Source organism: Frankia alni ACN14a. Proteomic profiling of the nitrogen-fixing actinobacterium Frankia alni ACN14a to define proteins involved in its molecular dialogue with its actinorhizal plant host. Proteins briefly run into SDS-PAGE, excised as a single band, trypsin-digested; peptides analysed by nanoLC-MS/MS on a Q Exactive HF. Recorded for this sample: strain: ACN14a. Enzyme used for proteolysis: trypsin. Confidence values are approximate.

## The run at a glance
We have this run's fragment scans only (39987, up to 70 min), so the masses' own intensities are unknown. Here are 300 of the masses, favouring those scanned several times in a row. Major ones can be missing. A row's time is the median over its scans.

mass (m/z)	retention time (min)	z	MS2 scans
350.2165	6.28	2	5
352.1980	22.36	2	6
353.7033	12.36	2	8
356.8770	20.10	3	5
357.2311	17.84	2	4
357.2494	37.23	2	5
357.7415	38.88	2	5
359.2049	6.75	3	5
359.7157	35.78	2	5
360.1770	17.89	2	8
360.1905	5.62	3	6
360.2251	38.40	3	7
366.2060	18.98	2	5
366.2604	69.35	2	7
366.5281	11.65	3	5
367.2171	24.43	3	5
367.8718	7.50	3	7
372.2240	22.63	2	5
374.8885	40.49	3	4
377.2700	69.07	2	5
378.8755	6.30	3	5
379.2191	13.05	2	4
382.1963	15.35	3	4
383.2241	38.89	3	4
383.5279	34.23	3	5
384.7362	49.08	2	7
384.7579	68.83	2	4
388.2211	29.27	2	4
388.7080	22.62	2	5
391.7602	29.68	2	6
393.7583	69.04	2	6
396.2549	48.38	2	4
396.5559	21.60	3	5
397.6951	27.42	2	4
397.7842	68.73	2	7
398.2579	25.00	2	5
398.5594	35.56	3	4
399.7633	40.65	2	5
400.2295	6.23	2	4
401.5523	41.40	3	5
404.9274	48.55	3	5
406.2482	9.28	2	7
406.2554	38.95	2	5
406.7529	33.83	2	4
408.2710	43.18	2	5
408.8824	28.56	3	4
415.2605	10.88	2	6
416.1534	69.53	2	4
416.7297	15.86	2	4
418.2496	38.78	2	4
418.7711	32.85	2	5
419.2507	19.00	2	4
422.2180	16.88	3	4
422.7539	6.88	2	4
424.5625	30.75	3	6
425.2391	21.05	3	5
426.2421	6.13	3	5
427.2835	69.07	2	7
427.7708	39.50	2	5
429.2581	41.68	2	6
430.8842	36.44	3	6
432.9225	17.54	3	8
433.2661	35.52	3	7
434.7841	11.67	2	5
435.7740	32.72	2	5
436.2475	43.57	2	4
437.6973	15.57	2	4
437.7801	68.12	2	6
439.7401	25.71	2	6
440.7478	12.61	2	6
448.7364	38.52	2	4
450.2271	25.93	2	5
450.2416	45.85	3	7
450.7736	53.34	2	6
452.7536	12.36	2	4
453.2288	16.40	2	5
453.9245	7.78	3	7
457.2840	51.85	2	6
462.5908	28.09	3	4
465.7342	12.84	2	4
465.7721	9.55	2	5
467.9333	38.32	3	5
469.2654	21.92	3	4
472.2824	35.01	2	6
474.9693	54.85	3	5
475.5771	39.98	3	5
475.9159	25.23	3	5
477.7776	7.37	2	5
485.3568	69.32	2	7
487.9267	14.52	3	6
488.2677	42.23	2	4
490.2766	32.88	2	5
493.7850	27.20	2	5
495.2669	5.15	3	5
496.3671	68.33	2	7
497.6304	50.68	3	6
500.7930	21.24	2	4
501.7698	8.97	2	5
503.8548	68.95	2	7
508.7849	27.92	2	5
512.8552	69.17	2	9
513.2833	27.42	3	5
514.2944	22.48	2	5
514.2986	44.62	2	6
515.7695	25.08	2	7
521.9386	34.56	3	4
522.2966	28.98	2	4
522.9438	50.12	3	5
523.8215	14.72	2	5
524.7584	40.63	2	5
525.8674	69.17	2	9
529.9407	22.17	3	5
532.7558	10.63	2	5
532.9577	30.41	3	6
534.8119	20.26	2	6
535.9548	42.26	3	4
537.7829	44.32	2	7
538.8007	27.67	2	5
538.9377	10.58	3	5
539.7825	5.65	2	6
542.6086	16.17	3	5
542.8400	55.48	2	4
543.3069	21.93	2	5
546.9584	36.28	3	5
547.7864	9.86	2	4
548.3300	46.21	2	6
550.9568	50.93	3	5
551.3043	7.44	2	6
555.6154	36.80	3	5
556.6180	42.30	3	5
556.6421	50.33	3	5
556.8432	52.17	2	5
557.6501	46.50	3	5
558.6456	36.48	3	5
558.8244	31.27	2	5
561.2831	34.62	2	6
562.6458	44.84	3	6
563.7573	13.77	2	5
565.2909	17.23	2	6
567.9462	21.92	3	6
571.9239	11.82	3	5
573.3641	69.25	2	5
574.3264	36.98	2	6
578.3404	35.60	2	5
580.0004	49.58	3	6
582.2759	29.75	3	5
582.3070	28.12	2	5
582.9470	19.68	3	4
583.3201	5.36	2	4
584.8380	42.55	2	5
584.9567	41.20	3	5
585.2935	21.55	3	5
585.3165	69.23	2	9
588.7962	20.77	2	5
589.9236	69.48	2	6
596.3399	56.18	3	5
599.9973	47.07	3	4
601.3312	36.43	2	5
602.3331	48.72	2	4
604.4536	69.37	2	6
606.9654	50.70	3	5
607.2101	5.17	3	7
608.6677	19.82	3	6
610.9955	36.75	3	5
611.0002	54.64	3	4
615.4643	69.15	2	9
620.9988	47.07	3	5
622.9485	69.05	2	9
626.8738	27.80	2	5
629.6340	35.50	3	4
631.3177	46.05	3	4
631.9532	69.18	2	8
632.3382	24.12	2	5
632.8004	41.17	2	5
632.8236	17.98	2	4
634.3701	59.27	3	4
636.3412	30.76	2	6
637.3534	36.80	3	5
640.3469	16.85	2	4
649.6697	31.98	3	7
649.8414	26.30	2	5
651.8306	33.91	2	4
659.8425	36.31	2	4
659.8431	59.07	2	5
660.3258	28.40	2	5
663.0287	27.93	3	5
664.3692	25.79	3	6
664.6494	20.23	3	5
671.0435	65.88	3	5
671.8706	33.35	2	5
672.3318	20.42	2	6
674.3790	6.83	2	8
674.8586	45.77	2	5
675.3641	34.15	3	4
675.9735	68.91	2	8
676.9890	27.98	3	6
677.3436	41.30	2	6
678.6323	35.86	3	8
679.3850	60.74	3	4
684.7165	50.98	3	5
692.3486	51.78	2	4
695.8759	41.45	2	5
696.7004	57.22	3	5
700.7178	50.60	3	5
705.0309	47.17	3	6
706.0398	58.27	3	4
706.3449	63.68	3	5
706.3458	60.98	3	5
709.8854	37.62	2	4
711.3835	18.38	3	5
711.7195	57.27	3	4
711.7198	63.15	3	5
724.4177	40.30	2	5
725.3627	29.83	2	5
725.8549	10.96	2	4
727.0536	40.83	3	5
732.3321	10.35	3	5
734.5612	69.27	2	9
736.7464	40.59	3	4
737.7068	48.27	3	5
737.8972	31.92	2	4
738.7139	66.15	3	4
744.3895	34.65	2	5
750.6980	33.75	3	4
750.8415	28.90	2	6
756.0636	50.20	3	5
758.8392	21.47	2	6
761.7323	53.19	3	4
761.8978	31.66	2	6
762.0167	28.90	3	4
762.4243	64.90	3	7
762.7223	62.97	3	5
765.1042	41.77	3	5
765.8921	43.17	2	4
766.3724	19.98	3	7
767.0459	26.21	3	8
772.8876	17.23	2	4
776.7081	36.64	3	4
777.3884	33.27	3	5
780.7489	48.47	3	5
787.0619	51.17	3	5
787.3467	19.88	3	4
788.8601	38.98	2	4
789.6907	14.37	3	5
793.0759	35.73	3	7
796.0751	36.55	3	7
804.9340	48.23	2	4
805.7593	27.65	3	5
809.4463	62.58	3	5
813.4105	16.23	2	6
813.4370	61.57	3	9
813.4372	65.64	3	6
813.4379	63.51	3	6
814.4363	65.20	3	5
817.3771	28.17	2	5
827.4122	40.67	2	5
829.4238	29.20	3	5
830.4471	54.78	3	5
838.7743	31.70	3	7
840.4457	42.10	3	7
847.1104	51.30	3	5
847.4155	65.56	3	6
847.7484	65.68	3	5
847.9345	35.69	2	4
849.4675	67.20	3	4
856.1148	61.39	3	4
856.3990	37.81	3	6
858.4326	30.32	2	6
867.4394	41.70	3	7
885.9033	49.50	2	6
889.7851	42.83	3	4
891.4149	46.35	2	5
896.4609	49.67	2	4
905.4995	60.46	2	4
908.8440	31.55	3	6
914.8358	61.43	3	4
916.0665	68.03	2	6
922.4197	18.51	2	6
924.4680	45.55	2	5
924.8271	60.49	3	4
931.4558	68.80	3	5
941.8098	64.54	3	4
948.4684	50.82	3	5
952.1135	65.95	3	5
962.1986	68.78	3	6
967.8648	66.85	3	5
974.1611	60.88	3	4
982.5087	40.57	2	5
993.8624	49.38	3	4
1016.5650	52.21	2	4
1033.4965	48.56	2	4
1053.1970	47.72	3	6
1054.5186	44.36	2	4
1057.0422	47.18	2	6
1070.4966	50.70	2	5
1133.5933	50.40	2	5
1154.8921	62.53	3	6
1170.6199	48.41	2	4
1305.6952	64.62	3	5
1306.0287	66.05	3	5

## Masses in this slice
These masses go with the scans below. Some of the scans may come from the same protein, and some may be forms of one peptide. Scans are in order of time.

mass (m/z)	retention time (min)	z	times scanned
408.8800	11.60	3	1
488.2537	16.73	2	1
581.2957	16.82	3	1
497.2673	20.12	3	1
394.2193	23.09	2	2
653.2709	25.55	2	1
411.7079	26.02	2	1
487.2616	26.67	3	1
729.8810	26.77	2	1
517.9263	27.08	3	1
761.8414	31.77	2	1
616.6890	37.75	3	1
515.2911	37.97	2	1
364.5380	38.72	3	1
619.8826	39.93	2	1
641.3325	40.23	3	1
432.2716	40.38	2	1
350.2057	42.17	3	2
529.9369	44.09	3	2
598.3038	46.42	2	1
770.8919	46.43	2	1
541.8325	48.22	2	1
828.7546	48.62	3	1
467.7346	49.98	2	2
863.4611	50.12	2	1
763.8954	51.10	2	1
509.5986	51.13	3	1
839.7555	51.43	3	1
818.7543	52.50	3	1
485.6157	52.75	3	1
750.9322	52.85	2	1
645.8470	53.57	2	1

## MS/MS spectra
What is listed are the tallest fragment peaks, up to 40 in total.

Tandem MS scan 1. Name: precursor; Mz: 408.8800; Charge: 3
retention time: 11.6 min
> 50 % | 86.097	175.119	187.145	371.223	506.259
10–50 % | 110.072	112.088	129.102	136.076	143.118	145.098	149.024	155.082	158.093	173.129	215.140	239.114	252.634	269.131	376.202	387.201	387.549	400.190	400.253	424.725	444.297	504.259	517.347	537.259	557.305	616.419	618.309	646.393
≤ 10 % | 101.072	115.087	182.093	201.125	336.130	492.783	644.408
Candidates: {"AHRGDPM(+15.99)GVLR": "fairly high"}
From: ATP-dependent DNA helicase (FRAAL3805, Q0RJ65)
Explained peaks: 86.10 is imm. L/I; 110.07 is imm. H; 112.09 is imm. R-NH3; 158.09 is y1-NH3; 175.12 is y1; 269.13 is b5^2; 387.55 is p-CH4SO^3; 444.30 is y4; 537.26 is b5

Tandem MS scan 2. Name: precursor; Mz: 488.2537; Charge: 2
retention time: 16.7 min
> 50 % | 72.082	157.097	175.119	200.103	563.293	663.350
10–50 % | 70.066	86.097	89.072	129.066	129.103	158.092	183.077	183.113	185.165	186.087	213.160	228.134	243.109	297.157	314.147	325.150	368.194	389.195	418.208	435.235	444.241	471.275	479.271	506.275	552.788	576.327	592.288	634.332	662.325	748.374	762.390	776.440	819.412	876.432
Candidates: {"VGANAGAPYR": "high"}
From: Guanylate kinase (FRAAL0810, Q0RSI3)
Explained peaks: 70.07 is imm. P; 72.08 is imm. V; 129.07 is internal-GA; 129.10 is a2; 157.10 is b2; 158.09 is y1-NH3; 175.12 is y1; 186.09 is internal-AN; 200.10 is internal-AGA; 228.13 is b3; 243.11 is internal-GAN; 297.16 is internal-AGAP; 314.15 is internal-GANA; 325.15 is b4-NH3; 418.21 is y3-NH3; 435.24 is y3; 506.28 is y4; 563.29 is y5; 634.33 is y6; 748.37 is y7; 819.41 is y8; 876.43 is y9

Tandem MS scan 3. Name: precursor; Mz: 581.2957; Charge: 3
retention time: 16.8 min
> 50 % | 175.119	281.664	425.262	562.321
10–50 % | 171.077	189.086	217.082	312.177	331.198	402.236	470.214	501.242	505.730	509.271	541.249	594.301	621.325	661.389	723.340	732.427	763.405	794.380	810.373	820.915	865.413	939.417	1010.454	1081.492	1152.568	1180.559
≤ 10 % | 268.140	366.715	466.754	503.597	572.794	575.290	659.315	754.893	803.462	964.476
Candidates: {"TDQRPPDEAAVHIHR": "high"}
From: Guanylate kinase (FRAAL0810, Q0RSI3)
Explained peaks: 175.12 is y1; 189.09 is a2; 217.08 is b2; 281.66 is y4^2; 312.18 is y2; 331.20 is y5^2; 366.72 is y6^2; 402.24 is y7^2; 425.26 is y3; 466.75 is y8^2; 470.21 is b8^2; 501.24 is b4; 505.73 is b9^2; 509.27 is y13^3; 541.25 is b10^2; 562.32 is y4; 572.79 is y10^2; 575.29 is p-H2O^3; 621.33 is y11^2; 659.32 is b12^2; 661.39 is y5; 732.43 is y6; 754.89 is y13-NH3^2; 763.41 is y13^2; 803.46 is y7; 810.37 is b7; 820.92 is y14^2; 939.42 is b8; 1010.45 is b9; 1081.49 is b10; 1152.57 is a11; 1180.56 is b11

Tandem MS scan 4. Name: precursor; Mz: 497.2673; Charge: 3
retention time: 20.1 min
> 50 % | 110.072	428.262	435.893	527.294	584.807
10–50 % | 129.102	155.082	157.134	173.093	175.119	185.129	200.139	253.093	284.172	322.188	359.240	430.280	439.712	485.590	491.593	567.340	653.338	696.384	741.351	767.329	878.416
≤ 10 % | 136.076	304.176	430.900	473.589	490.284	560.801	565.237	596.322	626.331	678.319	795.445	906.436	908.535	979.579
Candidates: {"ALHDGLRSPDGPVR": "fairly high"}
From: ATP-dependent DNA helicase (FRAAL3805, Q0RJ65)
Explained peaks: 110.07 is imm. H; 155.08 is internal-GP; 157.13 is a2; 175.12 is y1; 185.13 is b2; 253.09 is internal-HD; 304.18 is b3-H2O; 322.19 is b3; 428.26 is y4; 435.89 is y12^3; 473.59 is y13^3; 491.59 is p-NH3^3; 527.29 is y10^2; 584.81 is y11^2; 653.34 is y12^2

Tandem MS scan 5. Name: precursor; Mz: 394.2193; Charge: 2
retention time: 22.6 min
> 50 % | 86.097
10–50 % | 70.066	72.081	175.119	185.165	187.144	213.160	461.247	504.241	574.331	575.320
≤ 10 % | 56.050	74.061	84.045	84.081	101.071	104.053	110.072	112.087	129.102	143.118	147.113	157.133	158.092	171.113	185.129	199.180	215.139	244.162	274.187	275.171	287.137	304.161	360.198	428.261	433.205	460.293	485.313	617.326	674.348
Candidates: {"LGIAEER": "high"}
From: Uncharacterized protein (FRAAL1382, Q0RQY2)
Explained peaks: 84.05 is imm. E-H2O; 86.10 is imm. L/I; 112.09 is imm. R-NH3; 143.12 is a2; 157.13 is internal-IA-CO; 158.09 is y1-NH3; 171.11 is b2; 175.12 is y1; 185.13 is internal-IA; 287.14 is y2-NH3; 304.16 is y2; 433.21 is y3; 504.24 is y4; 617.33 is y5; 674.35 is y6

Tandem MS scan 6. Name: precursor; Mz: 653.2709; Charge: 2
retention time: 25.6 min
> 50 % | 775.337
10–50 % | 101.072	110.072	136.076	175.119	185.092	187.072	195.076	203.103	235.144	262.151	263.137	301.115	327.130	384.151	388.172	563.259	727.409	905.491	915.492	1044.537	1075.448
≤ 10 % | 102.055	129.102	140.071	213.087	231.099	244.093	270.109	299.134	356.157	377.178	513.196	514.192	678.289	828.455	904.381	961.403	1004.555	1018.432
Candidates: {"ETGGGEPDWDSR": "high"}
From: Uncharacterized protein (FRAAL1382, Q0RQY2)
Explained peaks: 102.06 is a1; 175.12 is y1; 187.07 is internal-GE; 203.10 is a2; 213.09 is b2-H2O; 231.10 is b2; 244.09 is internal-GGE; 262.15 is y2; 270.11 is b3-H2O; 301.12 is internal-GGGE; 327.13 is b4-H2O; 377.18 is y3; 384.15 is b5-H2O; 388.17 is y6^2; 513.20 is b6-H2O; 514.19 is internal-PDWD; 563.26 is y4; 678.29 is y5; 775.34 is y6; 904.38 is y7; 961.40 is y8; 1018.43 is y9; 1075.45 is y10
Looks chimeric with: VYESTPTGVTPR (2+, m/z 653.84): 727.41 is y7; 828.46 is y8; 915.49 is y9; 1044.54 is y10

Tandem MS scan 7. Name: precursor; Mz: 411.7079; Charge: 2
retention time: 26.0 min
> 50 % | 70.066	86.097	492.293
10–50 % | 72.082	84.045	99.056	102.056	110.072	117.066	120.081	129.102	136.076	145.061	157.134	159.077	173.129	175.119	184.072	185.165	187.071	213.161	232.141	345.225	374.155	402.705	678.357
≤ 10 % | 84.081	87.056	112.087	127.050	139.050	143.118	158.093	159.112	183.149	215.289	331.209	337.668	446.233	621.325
Candidates: {"GSGEFLGR": "high"}
From: Acetyltranferase (FRAAL0629, Q0RT00)
Explained peaks: 84.05 is imm. E-H2O; 86.10 is imm. L/I; 102.06 is imm. E; 112.09 is imm. R-NH3; 117.07 is a2; 120.08 is imm. F; 127.05 is b2-H2O; 145.06 is b2; 158.09 is y1-NH3; 159.08 is internal-GE-CO; 175.12 is y1; 184.07 is b3-H2O; 187.07 is internal-GE; 232.14 is y2; 345.23 is y3; 402.71 is p-H2O^2; 492.29 is y4; 678.36 is y6

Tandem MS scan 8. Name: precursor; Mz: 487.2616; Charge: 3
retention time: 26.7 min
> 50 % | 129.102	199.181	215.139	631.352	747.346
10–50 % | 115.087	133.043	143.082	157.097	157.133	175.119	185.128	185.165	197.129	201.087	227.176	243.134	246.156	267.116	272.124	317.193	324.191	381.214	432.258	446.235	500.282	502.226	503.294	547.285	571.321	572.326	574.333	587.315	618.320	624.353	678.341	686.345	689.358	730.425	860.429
Candidates: none found

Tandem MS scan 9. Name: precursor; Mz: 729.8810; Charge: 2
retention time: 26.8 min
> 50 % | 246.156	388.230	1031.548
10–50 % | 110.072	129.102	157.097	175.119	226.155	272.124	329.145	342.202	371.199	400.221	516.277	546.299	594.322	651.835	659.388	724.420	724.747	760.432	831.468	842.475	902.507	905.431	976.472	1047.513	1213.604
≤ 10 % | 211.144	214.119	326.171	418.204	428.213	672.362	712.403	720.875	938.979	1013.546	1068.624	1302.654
Candidates: {"GVDGVEAATLKGDAR": "high"}
From: ATP-dependent DNA helicase (FRAAL3805, Q0RJ65)
Explained peaks: 129.10 is a2; 157.10 is b2; 175.12 is y1; 246.16 is y2; 272.12 is b3; 329.15 is b4; 400.22 is a5; 418.20 is y4; 428.21 is b5; 516.28 is y10^2; 546.30 is y5; 594.32 is y12^2; 651.84 is y13^2; 659.39 is y6; 720.88 is p-H2O^2; 760.43 is y7; 831.47 is y8; 902.51 is y9; 1013.55 is y10-H2O; 1031.55 is y10; 1213.60 is b13; 1302.65 is y13

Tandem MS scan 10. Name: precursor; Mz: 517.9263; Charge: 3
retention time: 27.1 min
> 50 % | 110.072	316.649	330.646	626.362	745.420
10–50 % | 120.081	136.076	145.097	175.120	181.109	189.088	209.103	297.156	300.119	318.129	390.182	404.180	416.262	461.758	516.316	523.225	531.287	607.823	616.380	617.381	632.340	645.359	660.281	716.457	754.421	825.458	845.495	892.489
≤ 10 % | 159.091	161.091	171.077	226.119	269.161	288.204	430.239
Candidates: {"HAEAGGHFLTDGALR": "high"}
From: ATP-dependent DNA helicase (FRAAL3805, Q0RJ65)
Explained peaks: 110.07 is imm. H; 120.08 is imm. F; 175.12 is y1; 181.11 is a2; 209.10 is b2; 288.20 is y2; 330.65 is b7^2; 404.18 is b8^2; 416.26 is y4; 523.23 is b6; 531.29 is y5; 607.82 is y12^2; 632.34 is y6; 660.28 is b7; 745.42 is y7; 892.49 is y8

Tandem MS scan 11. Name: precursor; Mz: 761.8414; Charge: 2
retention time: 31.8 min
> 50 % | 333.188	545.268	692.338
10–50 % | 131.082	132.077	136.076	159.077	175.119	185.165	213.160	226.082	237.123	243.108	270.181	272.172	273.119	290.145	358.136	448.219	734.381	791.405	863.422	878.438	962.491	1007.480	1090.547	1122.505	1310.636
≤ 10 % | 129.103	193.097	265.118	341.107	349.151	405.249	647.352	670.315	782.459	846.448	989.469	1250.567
Candidates: {"SANQDESVFPDGTR": "high"}
From: Cytochrome P450 (FRAAL3377, Q0RKD7)
Explained peaks: 131.08 is a2; 159.08 is b2; 175.12 is y1; 243.11 is internal-NQ; 273.12 is b3; 333.19 is y3; 358.14 is internal-NQD; 448.22 is y4; 545.27 is y5; 692.34 is y6; 791.41 is y7; 878.44 is y8; 989.47 is y9-H2O; 1007.48 is y9; 1122.51 is y10; 1250.57 is y11
Looks chimeric with: IVGYQVESTATQAR (2+, m/z 761.90): 213.16 is b2; 270.18 is b3; 647.35 is y6; 734.38 is y7; 863.42 is y8; 962.49 is y9; 1090.55 is y10; 1310.64 is y12

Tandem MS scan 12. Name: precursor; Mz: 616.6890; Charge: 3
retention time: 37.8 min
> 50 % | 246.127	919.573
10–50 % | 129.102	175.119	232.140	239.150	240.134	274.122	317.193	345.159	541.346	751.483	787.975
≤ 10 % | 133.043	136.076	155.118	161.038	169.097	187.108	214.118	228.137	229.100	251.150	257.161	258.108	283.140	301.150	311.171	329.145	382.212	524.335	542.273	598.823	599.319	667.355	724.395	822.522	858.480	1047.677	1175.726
Candidates: {"C(+57.02)IAAASVQKPAPLPAVVR": "high"}
From: Uncharacterized protein (FRAAL1382, Q0RQY2)
Explained peaks: 133.04 is a1; 169.10 is internal-PA; 175.12 is y1; 187.11 is internal-SV; 214.12 is internal-AAA; 228.14 is internal-VQ; 246.13 is a2; 257.16 is y2-NH3; 274.12 is b2; 301.15 is internal-AAAS; 345.16 is b3; 524.34 is y10^2; 541.35 is y5; 751.48 is y7; 787.98 is y16^2; 822.52 is y8; 919.57 is y9; 1047.68 is y10; 1175.73 is y11

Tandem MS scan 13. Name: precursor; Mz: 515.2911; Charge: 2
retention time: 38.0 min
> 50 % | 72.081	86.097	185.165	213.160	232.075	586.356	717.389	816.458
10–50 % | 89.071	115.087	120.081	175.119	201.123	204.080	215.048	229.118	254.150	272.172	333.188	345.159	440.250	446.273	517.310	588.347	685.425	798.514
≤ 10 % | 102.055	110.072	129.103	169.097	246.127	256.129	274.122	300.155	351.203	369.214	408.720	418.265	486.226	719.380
Candidates: {"AC(+57.02)LVPASLAK": "fairly high"}
From: ATP-dependent DNA helicase (FRAAL3805, Q0RJ65)
Explained peaks: 72.08 is imm. V; 86.10 is imm. L/I; 129.10 is y1-H2O; 201.12 is y2-NH3; 204.08 is a2; 232.08 is b2; 256.13 is internal-PAS; 345.16 is b3; 369.21 is internal-PASL; 418.27 is y4; 440.25 is internal-PASLA; 586.36 is y6; 685.43 is y7; 798.51 is y8
Looks chimeric with: VLVEAAITGR (2+, m/z 514.81): 175.12 is y1; 213.16 is b2; 333.19 is y3; 446.27 is y4; 517.31 is y5; 588.35 is y6; 717.39 is y7; 816.46 is y8

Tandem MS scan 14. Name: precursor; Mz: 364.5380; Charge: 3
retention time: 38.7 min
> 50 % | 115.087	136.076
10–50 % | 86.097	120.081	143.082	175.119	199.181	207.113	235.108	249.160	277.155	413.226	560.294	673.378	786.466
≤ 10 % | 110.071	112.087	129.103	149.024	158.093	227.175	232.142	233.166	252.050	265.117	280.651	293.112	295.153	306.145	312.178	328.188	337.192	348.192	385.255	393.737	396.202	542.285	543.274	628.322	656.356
Candidates: {"AAYLLFTHR": "high"}
From: ATP-dependent DNA helicase (FRAAL3805, Q0RJ65)
Explained peaks: 86.10 is imm. L/I; 110.07 is imm. H; 112.09 is imm. R-NH3; 115.09 is a2; 120.08 is imm. F; 136.08 is imm. Y; 143.08 is b2; 158.09 is y1-NH3; 175.12 is y1; 199.18 is internal-LL-CO; 207.11 is internal-AY-CO; 227.18 is internal-LL; 235.11 is internal-AY; 249.16 is internal-YL-CO; 277.16 is internal-YL; 280.65 is y4^2; 295.15 is y2-NH3; 306.15 is b3; 312.18 is y2; 328.19 is y5-H2O^2; 337.19 is y5^2; 348.19 is internal-AYL; 393.74 is y6^2; 396.20 is y3-NH3; 413.23 is y3; 542.29 is y4-H2O; 560.29 is y4; 656.36 is y5-NH3; 673.38 is y5; 786.47 is y6

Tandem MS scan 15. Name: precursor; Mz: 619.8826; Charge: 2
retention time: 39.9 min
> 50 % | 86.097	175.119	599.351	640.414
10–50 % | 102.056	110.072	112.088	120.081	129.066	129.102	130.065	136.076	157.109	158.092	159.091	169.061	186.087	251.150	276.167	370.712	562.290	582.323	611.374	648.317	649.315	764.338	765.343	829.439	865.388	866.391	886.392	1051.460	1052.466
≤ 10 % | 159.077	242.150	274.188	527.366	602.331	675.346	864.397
Candidates: {"RLLTDPALLAR": "low"}
From: ATP-dependent DNA helicase (FRAAL3805, Q0RJ65), if the peptide is right
Explained peaks: 86.10 is imm. L/I; 112.09 is imm. R-NH3; 157.11 is y1-H2O; 158.09 is y1-NH3; 175.12 is y1; 582.32 is b5-NH3; 599.35 is b5; 611.37 is p-NH3^2; 640.41 is y6

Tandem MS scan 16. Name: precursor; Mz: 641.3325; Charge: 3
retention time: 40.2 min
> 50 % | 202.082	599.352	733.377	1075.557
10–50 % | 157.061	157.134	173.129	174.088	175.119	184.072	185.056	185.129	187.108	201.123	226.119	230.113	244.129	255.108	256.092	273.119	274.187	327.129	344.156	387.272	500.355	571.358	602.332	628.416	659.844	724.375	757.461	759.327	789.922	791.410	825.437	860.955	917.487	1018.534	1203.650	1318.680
Candidates: {"NSAALFDKGTC(+57.02)EQIIVR": "high"}
From: Roadblock/LAMTOR2 domain-containing protein (FRAAL1813, Q0RPR6)
Explained peaks: 157.13 is internal-AL-CO; 174.09 is a2; 175.12 is y1; 184.07 is b2-H2O; 185.06 is b2-NH3; 185.13 is internal-AL; 202.08 is b2; 230.11 is internal-SAA; 244.13 is internal-DK; 255.11 is b3-H2O; 256.09 is b3-NH3; 273.12 is b3; 274.19 is y2; 327.13 is b4-NH3; 344.16 is b4; 387.27 is y3; 500.36 is y4; 602.33 is y10^2; 628.42 is y5; 659.84 is y11^2; 724.38 is y12-H2O^2; 733.38 is y12^2; 757.46 is y6; 789.92 is y13^2; 825.44 is y14^2; 860.96 is y15^2; 917.49 is y7; 1018.53 is y8; 1075.56 is y9; 1203.65 is y10; 1318.68 is y11

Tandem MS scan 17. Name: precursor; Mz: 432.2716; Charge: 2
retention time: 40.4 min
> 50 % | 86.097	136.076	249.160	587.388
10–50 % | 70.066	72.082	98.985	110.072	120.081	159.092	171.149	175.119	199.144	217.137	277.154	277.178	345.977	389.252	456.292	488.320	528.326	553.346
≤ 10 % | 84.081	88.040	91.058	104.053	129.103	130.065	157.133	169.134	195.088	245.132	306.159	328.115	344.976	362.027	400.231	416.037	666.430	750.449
Candidates: {"LYVVLTR": "high"}
From: ATP-dependent DNA helicase (FRAAL3805, Q0RJ65)
Explained peaks: 72.08 is imm. V; 86.10 is imm. L/I; 136.08 is imm. Y; 171.15 is internal-VV-CO; 175.12 is y1; 199.14 is internal-VV; 249.16 is a2; 277.15 is b2; 389.25 is y3; 488.32 is y4; 587.39 is y5; 750.45 is y6

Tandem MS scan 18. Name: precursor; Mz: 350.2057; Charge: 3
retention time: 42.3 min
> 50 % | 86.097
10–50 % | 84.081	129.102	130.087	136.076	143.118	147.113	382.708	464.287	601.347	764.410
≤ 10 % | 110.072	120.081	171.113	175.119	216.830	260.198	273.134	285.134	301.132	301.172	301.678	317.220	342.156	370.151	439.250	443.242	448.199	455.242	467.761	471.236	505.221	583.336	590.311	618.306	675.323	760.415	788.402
Candidates: {"IGLYHFGLK as its M+1 isotope": "high"}
From: VOC domain-containing protein (FRAAL1366, Q0RQZ7)
Explained peaks: 84.08 is imm. K-NH3; 86.10 is imm. L/I; 110.07 is imm. H; 120.08 is imm. F; 129.10 is y1-H2O; 130.09 is y1-NH3; 136.08 is imm. Y; 143.12 is a2; 147.11 is y1; 171.11 is b2; 260.20 is y2; 273.13 is internal-YH-CO; 285.13 is internal-HF; 301.13 is internal-YH; 317.22 is y3; 342.16 is internal-HFG; 382.71 is y6^2; 439.25 is y7^2; 448.20 is internal-YHF; 455.24 is internal-HFGL; 464.29 is y4; 467.76 is y8^2; 471.24 is internal-GLYH; 505.22 is internal-YHFG; 601.35 is y5; 760.42 is a7; 764.41 is y6; 788.40 is b7

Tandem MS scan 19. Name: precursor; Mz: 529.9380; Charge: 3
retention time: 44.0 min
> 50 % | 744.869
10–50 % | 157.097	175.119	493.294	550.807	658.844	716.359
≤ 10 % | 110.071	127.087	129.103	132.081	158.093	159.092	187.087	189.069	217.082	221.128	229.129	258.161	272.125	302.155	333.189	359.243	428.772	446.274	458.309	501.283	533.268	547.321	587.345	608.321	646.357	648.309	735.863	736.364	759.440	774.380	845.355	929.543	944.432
Candidates: {"VGDTDDELREVLAR": "high"}
From: VOC domain-containing protein (FRAAL1366, Q0RQZ7)
Explained peaks: 129.10 is a2; 157.10 is b2; 158.09 is y1-NH3; 175.12 is y1; 217.08 is internal-DT; 229.13 is y2-NH3; 272.13 is b3; 359.24 is y3; 428.77 is y7^2; 458.31 is y4; 493.29 is y8^2; 550.81 is y9^2; 608.32 is y10^2; 658.84 is y11^2; 716.36 is y12^2; 735.86 is y13-H2O^2; 736.36 is y13-H2O^2 iso1; 744.87 is y13^2; 845.36 is b8

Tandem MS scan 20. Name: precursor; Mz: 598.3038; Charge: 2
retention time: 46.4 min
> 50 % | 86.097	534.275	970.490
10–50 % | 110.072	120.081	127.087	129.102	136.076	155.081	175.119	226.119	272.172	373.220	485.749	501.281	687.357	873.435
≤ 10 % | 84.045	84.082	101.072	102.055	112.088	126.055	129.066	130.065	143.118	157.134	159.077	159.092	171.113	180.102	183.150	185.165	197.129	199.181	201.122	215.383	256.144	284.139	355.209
Candidates: {"AGPPWWQPTR": "high"}
From: Uncharacterized protein (FRAAL0654, Q0RSX6)
Explained peaks: 84.05 is imm. Q-NH3; 101.07 is a2; 112.09 is imm. R-NH3; 127.09 is internal-GP-CO; 129.07 is b2; 155.08 is internal-GP; 159.09 is imm. W; 175.12 is y1; 226.12 is b3; 256.14 is internal-PW-CO; 284.14 is internal-PW; 355.21 is y3-H2O; 373.22 is y3; 485.75 is y7^2; 501.28 is y4; 534.28 is y8^2; 687.36 is y5; 873.44 is y6; 970.49 is y7

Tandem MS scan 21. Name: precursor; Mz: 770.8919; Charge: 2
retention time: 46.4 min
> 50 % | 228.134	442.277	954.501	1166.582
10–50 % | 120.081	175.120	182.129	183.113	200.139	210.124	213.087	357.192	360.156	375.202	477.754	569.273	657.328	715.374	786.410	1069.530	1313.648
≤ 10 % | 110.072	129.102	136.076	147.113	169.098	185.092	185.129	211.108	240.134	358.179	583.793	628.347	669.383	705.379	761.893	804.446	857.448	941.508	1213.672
Candidates: {"QVFPDPAASADGPLR": "high"}
From: VOC domain-containing protein (FRAAL1366, Q0RQZ7)
Explained peaks: 120.08 is imm. F; 169.10 is internal-PA; 175.12 is y1; 185.09 is internal-PD-CO; 200.14 is a2; 210.12 is b2-H2O; 211.11 is b2-NH3; 213.09 is internal-PD; 228.13 is b2; 240.13 is internal-PAA; 357.19 is b3-H2O; 358.18 is b3-NH3; 360.16 is internal-FPD; 375.20 is b3; 442.28 is y4; 477.75 is y10^2; 569.27 is b5-H2O; 583.79 is y12^2; 628.35 is y6; 657.33 is y13^2; 715.37 is y7; 761.89 is p-H2O^2; 786.41 is y8; 857.45 is y9; 954.50 is y10; 1069.53 is y11; 1166.58 is y12; 1313.65 is y13

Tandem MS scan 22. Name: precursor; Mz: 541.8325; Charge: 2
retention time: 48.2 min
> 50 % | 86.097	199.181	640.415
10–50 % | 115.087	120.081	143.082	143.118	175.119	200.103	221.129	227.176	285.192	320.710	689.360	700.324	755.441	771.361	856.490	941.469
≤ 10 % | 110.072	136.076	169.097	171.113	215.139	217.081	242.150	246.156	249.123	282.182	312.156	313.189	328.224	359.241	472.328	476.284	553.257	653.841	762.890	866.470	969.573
Candidates: {"LLTDPALLAR": "high"}
From: ATP-dependent DNA helicase (FRAAL3805, Q0RJ65)
Explained peaks: 86.10 is imm. L/I; 169.10 is internal-PA; 175.12 is y1; 199.18 is a2; 215.14 is internal-LT; 217.08 is internal-TD; 227.18 is b2; 246.16 is y2; 282.18 is internal-PAL; 320.71 is y6^2; 328.22 is b3; 359.24 is y3; 472.33 is y4; 476.28 is y9-H2O^2; 640.42 is y6; 755.44 is y7; 856.49 is y8; 969.57 is y9

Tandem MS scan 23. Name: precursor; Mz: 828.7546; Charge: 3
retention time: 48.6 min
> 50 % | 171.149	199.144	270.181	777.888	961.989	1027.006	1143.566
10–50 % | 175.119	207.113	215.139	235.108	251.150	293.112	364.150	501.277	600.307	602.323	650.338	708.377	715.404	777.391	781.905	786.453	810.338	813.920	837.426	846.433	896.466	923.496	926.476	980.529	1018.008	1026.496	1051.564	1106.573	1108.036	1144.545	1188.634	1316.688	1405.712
Candidates: {"VVAYEMTQFVQHAGHALTPQTR": "high"}
From: Roadblock/LAMTOR2 domain-containing protein (FRAAL1813, Q0RPR6)
Explained peaks: 171.15 is a2; 175.12 is y1; 199.14 is b2; 207.11 is internal-AY-CO; 215.14 is internal-LT; 235.11 is internal-AY; 270.18 is b3; 293.11 is internal-YE; 364.15 is internal-AYE; 501.28 is y4; 602.32 is y5; 650.34 is y12-NH3^2; 708.38 is y13^2; 715.40 is y6; 781.91 is y14^2; 786.45 is y7; 837.43 is y15-NH3^2; 896.47 is y16^2; 923.50 is y8; 961.99 is y17^2; 980.53 is y9; 1018.01 is y18-NH3^2; 1026.50 is y18^2; 1027.01 is y18^2 iso1; 1051.56 is y10; 1108.04 is y19^2; 1143.57 is y20^2; 1188.63 is y11; 1316.69 is y12

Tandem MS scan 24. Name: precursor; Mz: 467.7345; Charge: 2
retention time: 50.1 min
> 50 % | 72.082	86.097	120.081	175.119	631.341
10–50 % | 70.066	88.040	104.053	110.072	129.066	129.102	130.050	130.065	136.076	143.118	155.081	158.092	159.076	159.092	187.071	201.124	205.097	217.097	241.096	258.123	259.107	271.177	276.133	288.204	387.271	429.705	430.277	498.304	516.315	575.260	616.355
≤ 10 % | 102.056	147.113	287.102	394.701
Candidates: {"DAMWAALR as its M+1 isotope": "high"}
From: Uncharacterized protein (FRAAL0654, Q0RSX6)
Explained peaks: 86.10 is imm. L/I; 88.04 is a1; 104.05 is imm. M; 158.09 is y1-NH3; 159.08 is a2; 159.09 is imm. W; 175.12 is y1; 187.07 is b2; 271.18 is y2-NH3; 288.20 is y2; 430.28 is y4; 616.36 is y5

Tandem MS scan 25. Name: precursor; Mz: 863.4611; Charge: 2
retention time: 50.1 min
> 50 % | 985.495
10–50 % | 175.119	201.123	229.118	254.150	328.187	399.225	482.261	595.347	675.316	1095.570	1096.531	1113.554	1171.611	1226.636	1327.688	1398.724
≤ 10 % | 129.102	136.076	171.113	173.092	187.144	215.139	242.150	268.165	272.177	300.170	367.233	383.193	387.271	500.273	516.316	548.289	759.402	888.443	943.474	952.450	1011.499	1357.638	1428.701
Candidates: {"DIVATIQPEQDEIVR": "fairly high"}
From: ATP-dependent DNA helicase (FRAAL3805, Q0RJ65)
Explained peaks: 171.11 is internal-VA; 173.09 is internal-AT; 175.12 is y1; 187.14 is internal-TI-CO; 201.12 is a2; 215.14 is internal-TI; 229.12 is b2; 242.15 is internal-IQ; 328.19 is b3; 387.27 is y3; 399.23 is b4; 482.26 is b5-H2O; 500.27 is b5; 516.32 is y4; 595.35 is b6-H2O; 759.40 is y6; 888.44 is y7; 985.50 is y8; 1095.57 is b10; 1096.53 is y9-NH3; 1113.55 is y9; 1226.64 is y10; 1327.69 is y11; 1398.72 is y12

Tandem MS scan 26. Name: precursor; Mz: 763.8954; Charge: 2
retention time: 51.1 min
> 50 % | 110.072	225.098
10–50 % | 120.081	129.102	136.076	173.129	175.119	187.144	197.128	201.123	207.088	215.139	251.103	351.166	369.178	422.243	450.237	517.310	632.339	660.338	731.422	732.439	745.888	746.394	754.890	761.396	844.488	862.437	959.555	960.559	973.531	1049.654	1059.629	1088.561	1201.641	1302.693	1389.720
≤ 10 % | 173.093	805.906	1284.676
Candidates: {"HSTLDELVDTVAAR": "high"}
From: ATP-dependent DNA helicase (FRAAL3805, Q0RJ65)
Explained peaks: 110.07 is imm. H; 173.13 is internal-TV-CO; 175.12 is y1; 201.12 is internal-TV; 207.09 is b2-H2O; 225.10 is b2; 517.31 is y5; 632.34 is y6; 754.89 is p-H2O^2; 844.49 is y8; 973.53 is y9; 1088.56 is y10; 1201.64 is y11; 1284.68 is y12-H2O; 1302.69 is y12; 1389.72 is y13
Looks chimeric with: TLIAGLRPQVPVLATTATANQR (3+, m/z 764.45): 215.14 is b2; 660.34 is y6; 761.40 is y7; 862.44 is y8; 1049.65 is b10

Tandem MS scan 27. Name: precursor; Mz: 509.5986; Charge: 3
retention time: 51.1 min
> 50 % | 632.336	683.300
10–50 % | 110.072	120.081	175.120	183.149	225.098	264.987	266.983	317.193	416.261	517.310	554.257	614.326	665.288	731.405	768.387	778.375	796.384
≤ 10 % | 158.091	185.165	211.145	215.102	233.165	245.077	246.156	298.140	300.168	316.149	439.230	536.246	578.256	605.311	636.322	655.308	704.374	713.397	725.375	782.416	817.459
Same neutral mass as scan 26, at another charge and at about the same time. The peaks in common include scan 26's b2, y1, y5 and y6.
Candidates: {"HSTLDELVDTVAAR": "high"}
From: ATP-dependent DNA helicase (FRAAL3805, Q0RJ65)
Explained peaks: 110.07 is imm. H; 158.09 is y1-NH3; 175.12 is y1; 215.10 is internal-VD; 225.10 is b2; 245.08 is internal-DE; 246.16 is y2; 298.14 is internal-VDT-H2O; 300.17 is y3-NH3; 316.15 is internal-VDT; 317.19 is y3; 416.26 is y4; 439.23 is b4; 517.31 is y5; 536.25 is b5-H2O; 554.26 is b5; 614.33 is y6-H2O; 632.34 is y6; 655.31 is a6; 665.29 is b6-H2O; 683.30 is b6; 713.40 is y7-H2O; 731.41 is y7; 768.39 is a7; 778.38 is b7-H2O; 796.38 is b7

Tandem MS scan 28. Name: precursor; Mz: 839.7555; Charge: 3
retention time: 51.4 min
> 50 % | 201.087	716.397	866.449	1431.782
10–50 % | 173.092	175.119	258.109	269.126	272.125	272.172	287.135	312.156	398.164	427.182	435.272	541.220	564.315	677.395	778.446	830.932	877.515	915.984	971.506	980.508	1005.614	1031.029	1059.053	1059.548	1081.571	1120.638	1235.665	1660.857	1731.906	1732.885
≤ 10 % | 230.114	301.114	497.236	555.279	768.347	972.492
Candidates: {"AEAEGTQVAGGDPVDDKVTIEFLR": "high"}
From: ATP-dependent DNA helicase (FRAAL3805, Q0RJ65)
Explained peaks: 173.09 is a2; 175.12 is y1; 201.09 is b2; 230.11 is internal-TQ; 258.11 is internal-AEG; 269.13 is internal-GTQ-H2O; 272.13 is b3; 287.14 is internal-GTQ; 301.11 is internal-AGGD; 312.16 is internal-DPV; 427.18 is internal-DPVD; 435.27 is y3; 555.28 is internal-PVDDK; 564.32 is y4; 677.40 is y5; 716.40 is y12^2; 768.35 is b8-H2O; 778.45 is y6; 830.93 is y15^2; 866.45 is y16^2; 877.52 is y7; 915.98 is y17^2; 971.51 is y18-NH3^2; 1005.61 is y8; 1059.05 is y20^2; 1059.55 is y20^2 iso1; 1120.64 is y9; 1235.67 is y10; 1431.78 is y12; 1660.86 is y15; 1731.91 is y16

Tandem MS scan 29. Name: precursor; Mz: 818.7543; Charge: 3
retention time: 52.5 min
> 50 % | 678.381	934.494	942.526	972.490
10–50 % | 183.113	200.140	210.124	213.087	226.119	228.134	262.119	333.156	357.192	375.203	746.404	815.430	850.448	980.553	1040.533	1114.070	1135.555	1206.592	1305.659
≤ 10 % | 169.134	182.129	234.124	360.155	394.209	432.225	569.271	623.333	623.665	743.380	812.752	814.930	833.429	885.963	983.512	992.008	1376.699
Relative to scan 21, the neutral mass is about 913.47 Da heavier. Shared peaks include that scan's b2 and b3. Moved by the same mass, divided by the ion's charge: scan 21's y10^2 to 934.49 (y20^2 here), y12^2 to 1040.53 (y22^2 here), y13^2 to 1114.07 (y23^2 here).
Candidates: {"QVFPDPAASADGPLRVPAAGFSAGR": "fairly high"}
From: VOC domain-containing protein (FRAAL1366, Q0RQZ7)
Explained peaks: 200.14 is a2; 210.12 is b2-H2O; 213.09 is internal-PD; 228.13 is b2; 357.19 is b3-H2O; 360.16 is internal-FPD; 375.20 is b3; 569.27 is b5-H2O; 678.38 is y14^2; 812.75 is p-H2O^3; 814.93 is y17^2; 815.43 is y17^2 iso1; 833.43 is y9; 850.45 is y18^2; 885.96 is y19^2; 934.49 is y20^2; 992.01 is y21^2; 1040.53 is y22^2; 1114.07 is y23^2

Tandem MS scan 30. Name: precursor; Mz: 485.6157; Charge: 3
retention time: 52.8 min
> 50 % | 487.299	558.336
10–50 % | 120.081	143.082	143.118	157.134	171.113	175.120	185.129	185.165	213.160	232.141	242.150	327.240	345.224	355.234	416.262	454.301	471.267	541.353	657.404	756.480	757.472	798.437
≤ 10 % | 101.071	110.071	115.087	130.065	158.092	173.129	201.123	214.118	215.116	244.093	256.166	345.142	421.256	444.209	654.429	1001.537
Candidates: {"VAAIVTDQVAAALGR": "high"}
From: ATP-dependent DNA helicase (FRAAL3805, Q0RJ65)
Explained peaks: 101.07 is imm. Q; 115.09 is internal-AA-CO; 143.08 is internal-AA; 143.12 is a2; 157.13 is internal-AI-CO; 158.09 is y1-NH3; 171.11 is b2; 173.13 is internal-VT-CO; 175.12 is y1; 185.13 is internal-AI; 185.17 is internal-IV-CO; 201.12 is internal-VT; 213.16 is internal-IV; 214.12 is internal-AAA; 215.12 is y2-NH3; 232.14 is y2; 242.15 is b3; 244.09 is internal-DQ; 256.17 is internal-AAI; 327.24 is a4; 345.14 is internal-TDQ; 345.22 is y3; 355.23 is b4; 416.26 is y4; 444.21 is internal-VTDQ; 454.30 is b5; 487.30 is y5; 558.34 is y6; 657.40 is y7; 798.44 is b8; 1001.54 is y10

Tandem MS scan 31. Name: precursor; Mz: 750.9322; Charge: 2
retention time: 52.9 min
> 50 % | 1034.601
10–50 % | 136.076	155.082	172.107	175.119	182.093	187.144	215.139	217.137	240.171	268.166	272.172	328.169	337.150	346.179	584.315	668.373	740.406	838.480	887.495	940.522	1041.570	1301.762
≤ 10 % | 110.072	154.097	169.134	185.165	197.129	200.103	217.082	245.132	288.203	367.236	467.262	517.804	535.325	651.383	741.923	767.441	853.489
Candidates: {"QAPGLPVAVPGIEPR": "high"}
From: Uncharacterized protein (FRAAL1382, Q0RQY2)
Explained peaks: 155.08 is internal-PG; 169.13 is internal-PV-CO; 172.11 is a2; 175.12 is y1; 182.09 is b2-H2O; 197.13 is internal-PV; 200.10 is b2; 268.17 is internal-PGL; 272.17 is y2; 337.15 is b4-NH3; 367.24 is internal-GLPV; 467.26 is b5; 517.80 is y10^2; 535.33 is internal-PGLPVA; 651.38 is y13^2; 668.37 is y6; 741.92 is p-H2O^2; 767.44 is y7; 838.48 is y8; 1034.60 is y10; 1301.76 is y13

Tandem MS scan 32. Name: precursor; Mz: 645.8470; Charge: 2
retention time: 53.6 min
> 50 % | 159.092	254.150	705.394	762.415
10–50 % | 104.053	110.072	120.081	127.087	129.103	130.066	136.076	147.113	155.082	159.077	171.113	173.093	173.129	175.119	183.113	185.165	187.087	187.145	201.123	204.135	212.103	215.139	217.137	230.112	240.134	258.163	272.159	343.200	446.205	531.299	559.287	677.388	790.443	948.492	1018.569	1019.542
Candidates: {"LSAAWPNSFLGK": "high"}
From: AAA domain-containing protein (FRAAL6830, Q0RAT7)
Explained peaks: 120.08 is imm. F; 129.10 is y1-H2O; 147.11 is y1; 159.08 is internal-SA; 159.09 is imm. W; 171.11 is internal-LG; 173.13 is a2; 183.11 is b2-H2O; 201.12 is b2; 204.14 is y2; 212.10 is internal-PN; 230.11 is internal-SAA; 254.15 is b3-H2O; 272.16 is b3; 343.20 is b4; 446.21 is internal-PNSF; 559.29 is internal-PNSFL; 762.42 is y7; 948.49 is y8; 1019.54 is y9

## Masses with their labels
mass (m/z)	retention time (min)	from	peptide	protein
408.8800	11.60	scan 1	AHRGDPM(+15.99)GVLR	ATP-dependent DNA helicase (Q0RJ65)
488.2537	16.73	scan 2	VGANAGAPYR	Guanylate kinase (Q0RSI3)
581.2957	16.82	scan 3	TDQRPPDEAAVHIHR	Guanylate kinase (Q0RSI3)
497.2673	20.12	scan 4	ALHDGLRSPDGPVR	ATP-dependent DNA helicase (Q0RJ65)
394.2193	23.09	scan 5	LGIAEER	Uncharacterized protein (Q0RQY2)
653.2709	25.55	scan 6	ETGGGEPDWDSR	Uncharacterized protein (Q0RQY2)
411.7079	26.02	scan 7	GSGEFLGR	Acetyltranferase (Q0RT00)
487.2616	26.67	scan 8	no label	-
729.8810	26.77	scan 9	GVDGVEAATLKGDAR	ATP-dependent DNA helicase (Q0RJ65)
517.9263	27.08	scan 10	HAEAGGHFLTDGALR	ATP-dependent DNA helicase (Q0RJ65)
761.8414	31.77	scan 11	SANQDESVFPDGTR	Cytochrome P450 (Q0RKD7)
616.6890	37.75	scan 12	C(+57.02)IAAASVQKPAPLPAVVR	Uncharacterized protein (Q0RQY2)
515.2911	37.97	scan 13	AC(+57.02)LVPASLAK	ATP-dependent DNA helicase (Q0RJ65)
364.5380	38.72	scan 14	AAYLLFTHR	ATP-dependent DNA helicase (Q0RJ65)
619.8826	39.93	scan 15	RLLTDPALLAR (uncertain)	ATP-dependent DNA helicase (Q0RJ65), if the peptide is right
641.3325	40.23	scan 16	NSAALFDKGTC(+57.02)EQIIVR	Roadblock/LAMTOR2 domain-containing protein (Q0RPR6)
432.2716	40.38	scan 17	LYVVLTR	ATP-dependent DNA helicase (Q0RJ65)
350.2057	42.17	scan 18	IGLYHFGLK as its M+1 isotope	VOC domain-containing protein (Q0RQZ7)
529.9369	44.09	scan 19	VGDTDDELREVLAR	VOC domain-containing protein (Q0RQZ7)
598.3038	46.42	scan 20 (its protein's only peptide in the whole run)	AGPPWWQPTR	Uncharacterized protein (Q0RSX6) (rests on one peptide)
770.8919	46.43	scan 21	QVFPDPAASADGPLR	VOC domain-containing protein (Q0RQZ7)
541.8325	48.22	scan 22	LLTDPALLAR	ATP-dependent DNA helicase (Q0RJ65)
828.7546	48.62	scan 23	VVAYEMTQFVQHAGHALTPQTR	Roadblock/LAMTOR2 domain-containing protein (Q0RPR6)
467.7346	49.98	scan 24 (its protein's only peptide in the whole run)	DAMWAALR as its M+1 isotope	Uncharacterized protein (Q0RSX6) (rests on one peptide)
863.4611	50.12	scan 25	DIVATIQPEQDEIVR	ATP-dependent DNA helicase (Q0RJ65)
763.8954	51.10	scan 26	HSTLDELVDTVAAR	ATP-dependent DNA helicase (Q0RJ65)
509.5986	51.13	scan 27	HSTLDELVDTVAAR	ATP-dependent DNA helicase (Q0RJ65)
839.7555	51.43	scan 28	AEAEGTQVAGGDPVDDKVTIEFLR	ATP-dependent DNA helicase (Q0RJ65)
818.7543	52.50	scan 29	QVFPDPAASADGPLRVPAAGFSAGR	VOC domain-containing protein (Q0RQZ7)
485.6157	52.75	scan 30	VAAIVTDQVAAALGR	ATP-dependent DNA helicase (Q0RJ65)
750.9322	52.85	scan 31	QAPGLPVAVPGIEPR	Uncharacterized protein (Q0RQY2)
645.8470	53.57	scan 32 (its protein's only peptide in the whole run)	LSAAWPNSFLGK	AAA domain-containing protein (Q0RAT7) (rests on one peptide)

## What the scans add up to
- Scans 1, 4, 9, 10, 13, 14, 17, 22, 25, 26, 27, 28 and 30: 12 peptides of ATP-dependent DNA helicase (FRAAL3805, Q0RJ65). These scans cover residues 77-100, 238-248, 319-333, 358-366, 401-429, 437-450, 501-515, 543-552, 730-744, 783-792 and 821-827 of its 866 residues. Scan 15 may belong here too.
- Scans 2 and 3: 2 peptides of Guanylate kinase (FRAAL0810, Q0RSI3). These scans cover residues 38-47 and 164-178 of its 195 residues.
- Scans 5, 6, 12 and 31: 4 peptides of Uncharacterized protein (FRAAL1382, Q0RQY2). These scans cover residues 139-156, 184-198, 284-290 and 306-317 of its 332 residues.
- Scans 16 and 23: 2 peptides of Roadblock/LAMTOR2 domain-containing protein (FRAAL1813, Q0RPR6). These scans cover residues 71-87 and 116-137 of its 149 residues.
- Scans 18, 19, 21 and 29: 4 peptides of VOC domain-containing protein (FRAAL1366, Q0RQZ7). These scans cover residues 31-55 and 78-100 of its 157 residues.
- Scans 20 and 24: 2 peptides of Uncharacterized protein (FRAAL0654, Q0RSX6). These scans cover residues 90-99 and 137-144 of its 219 residues.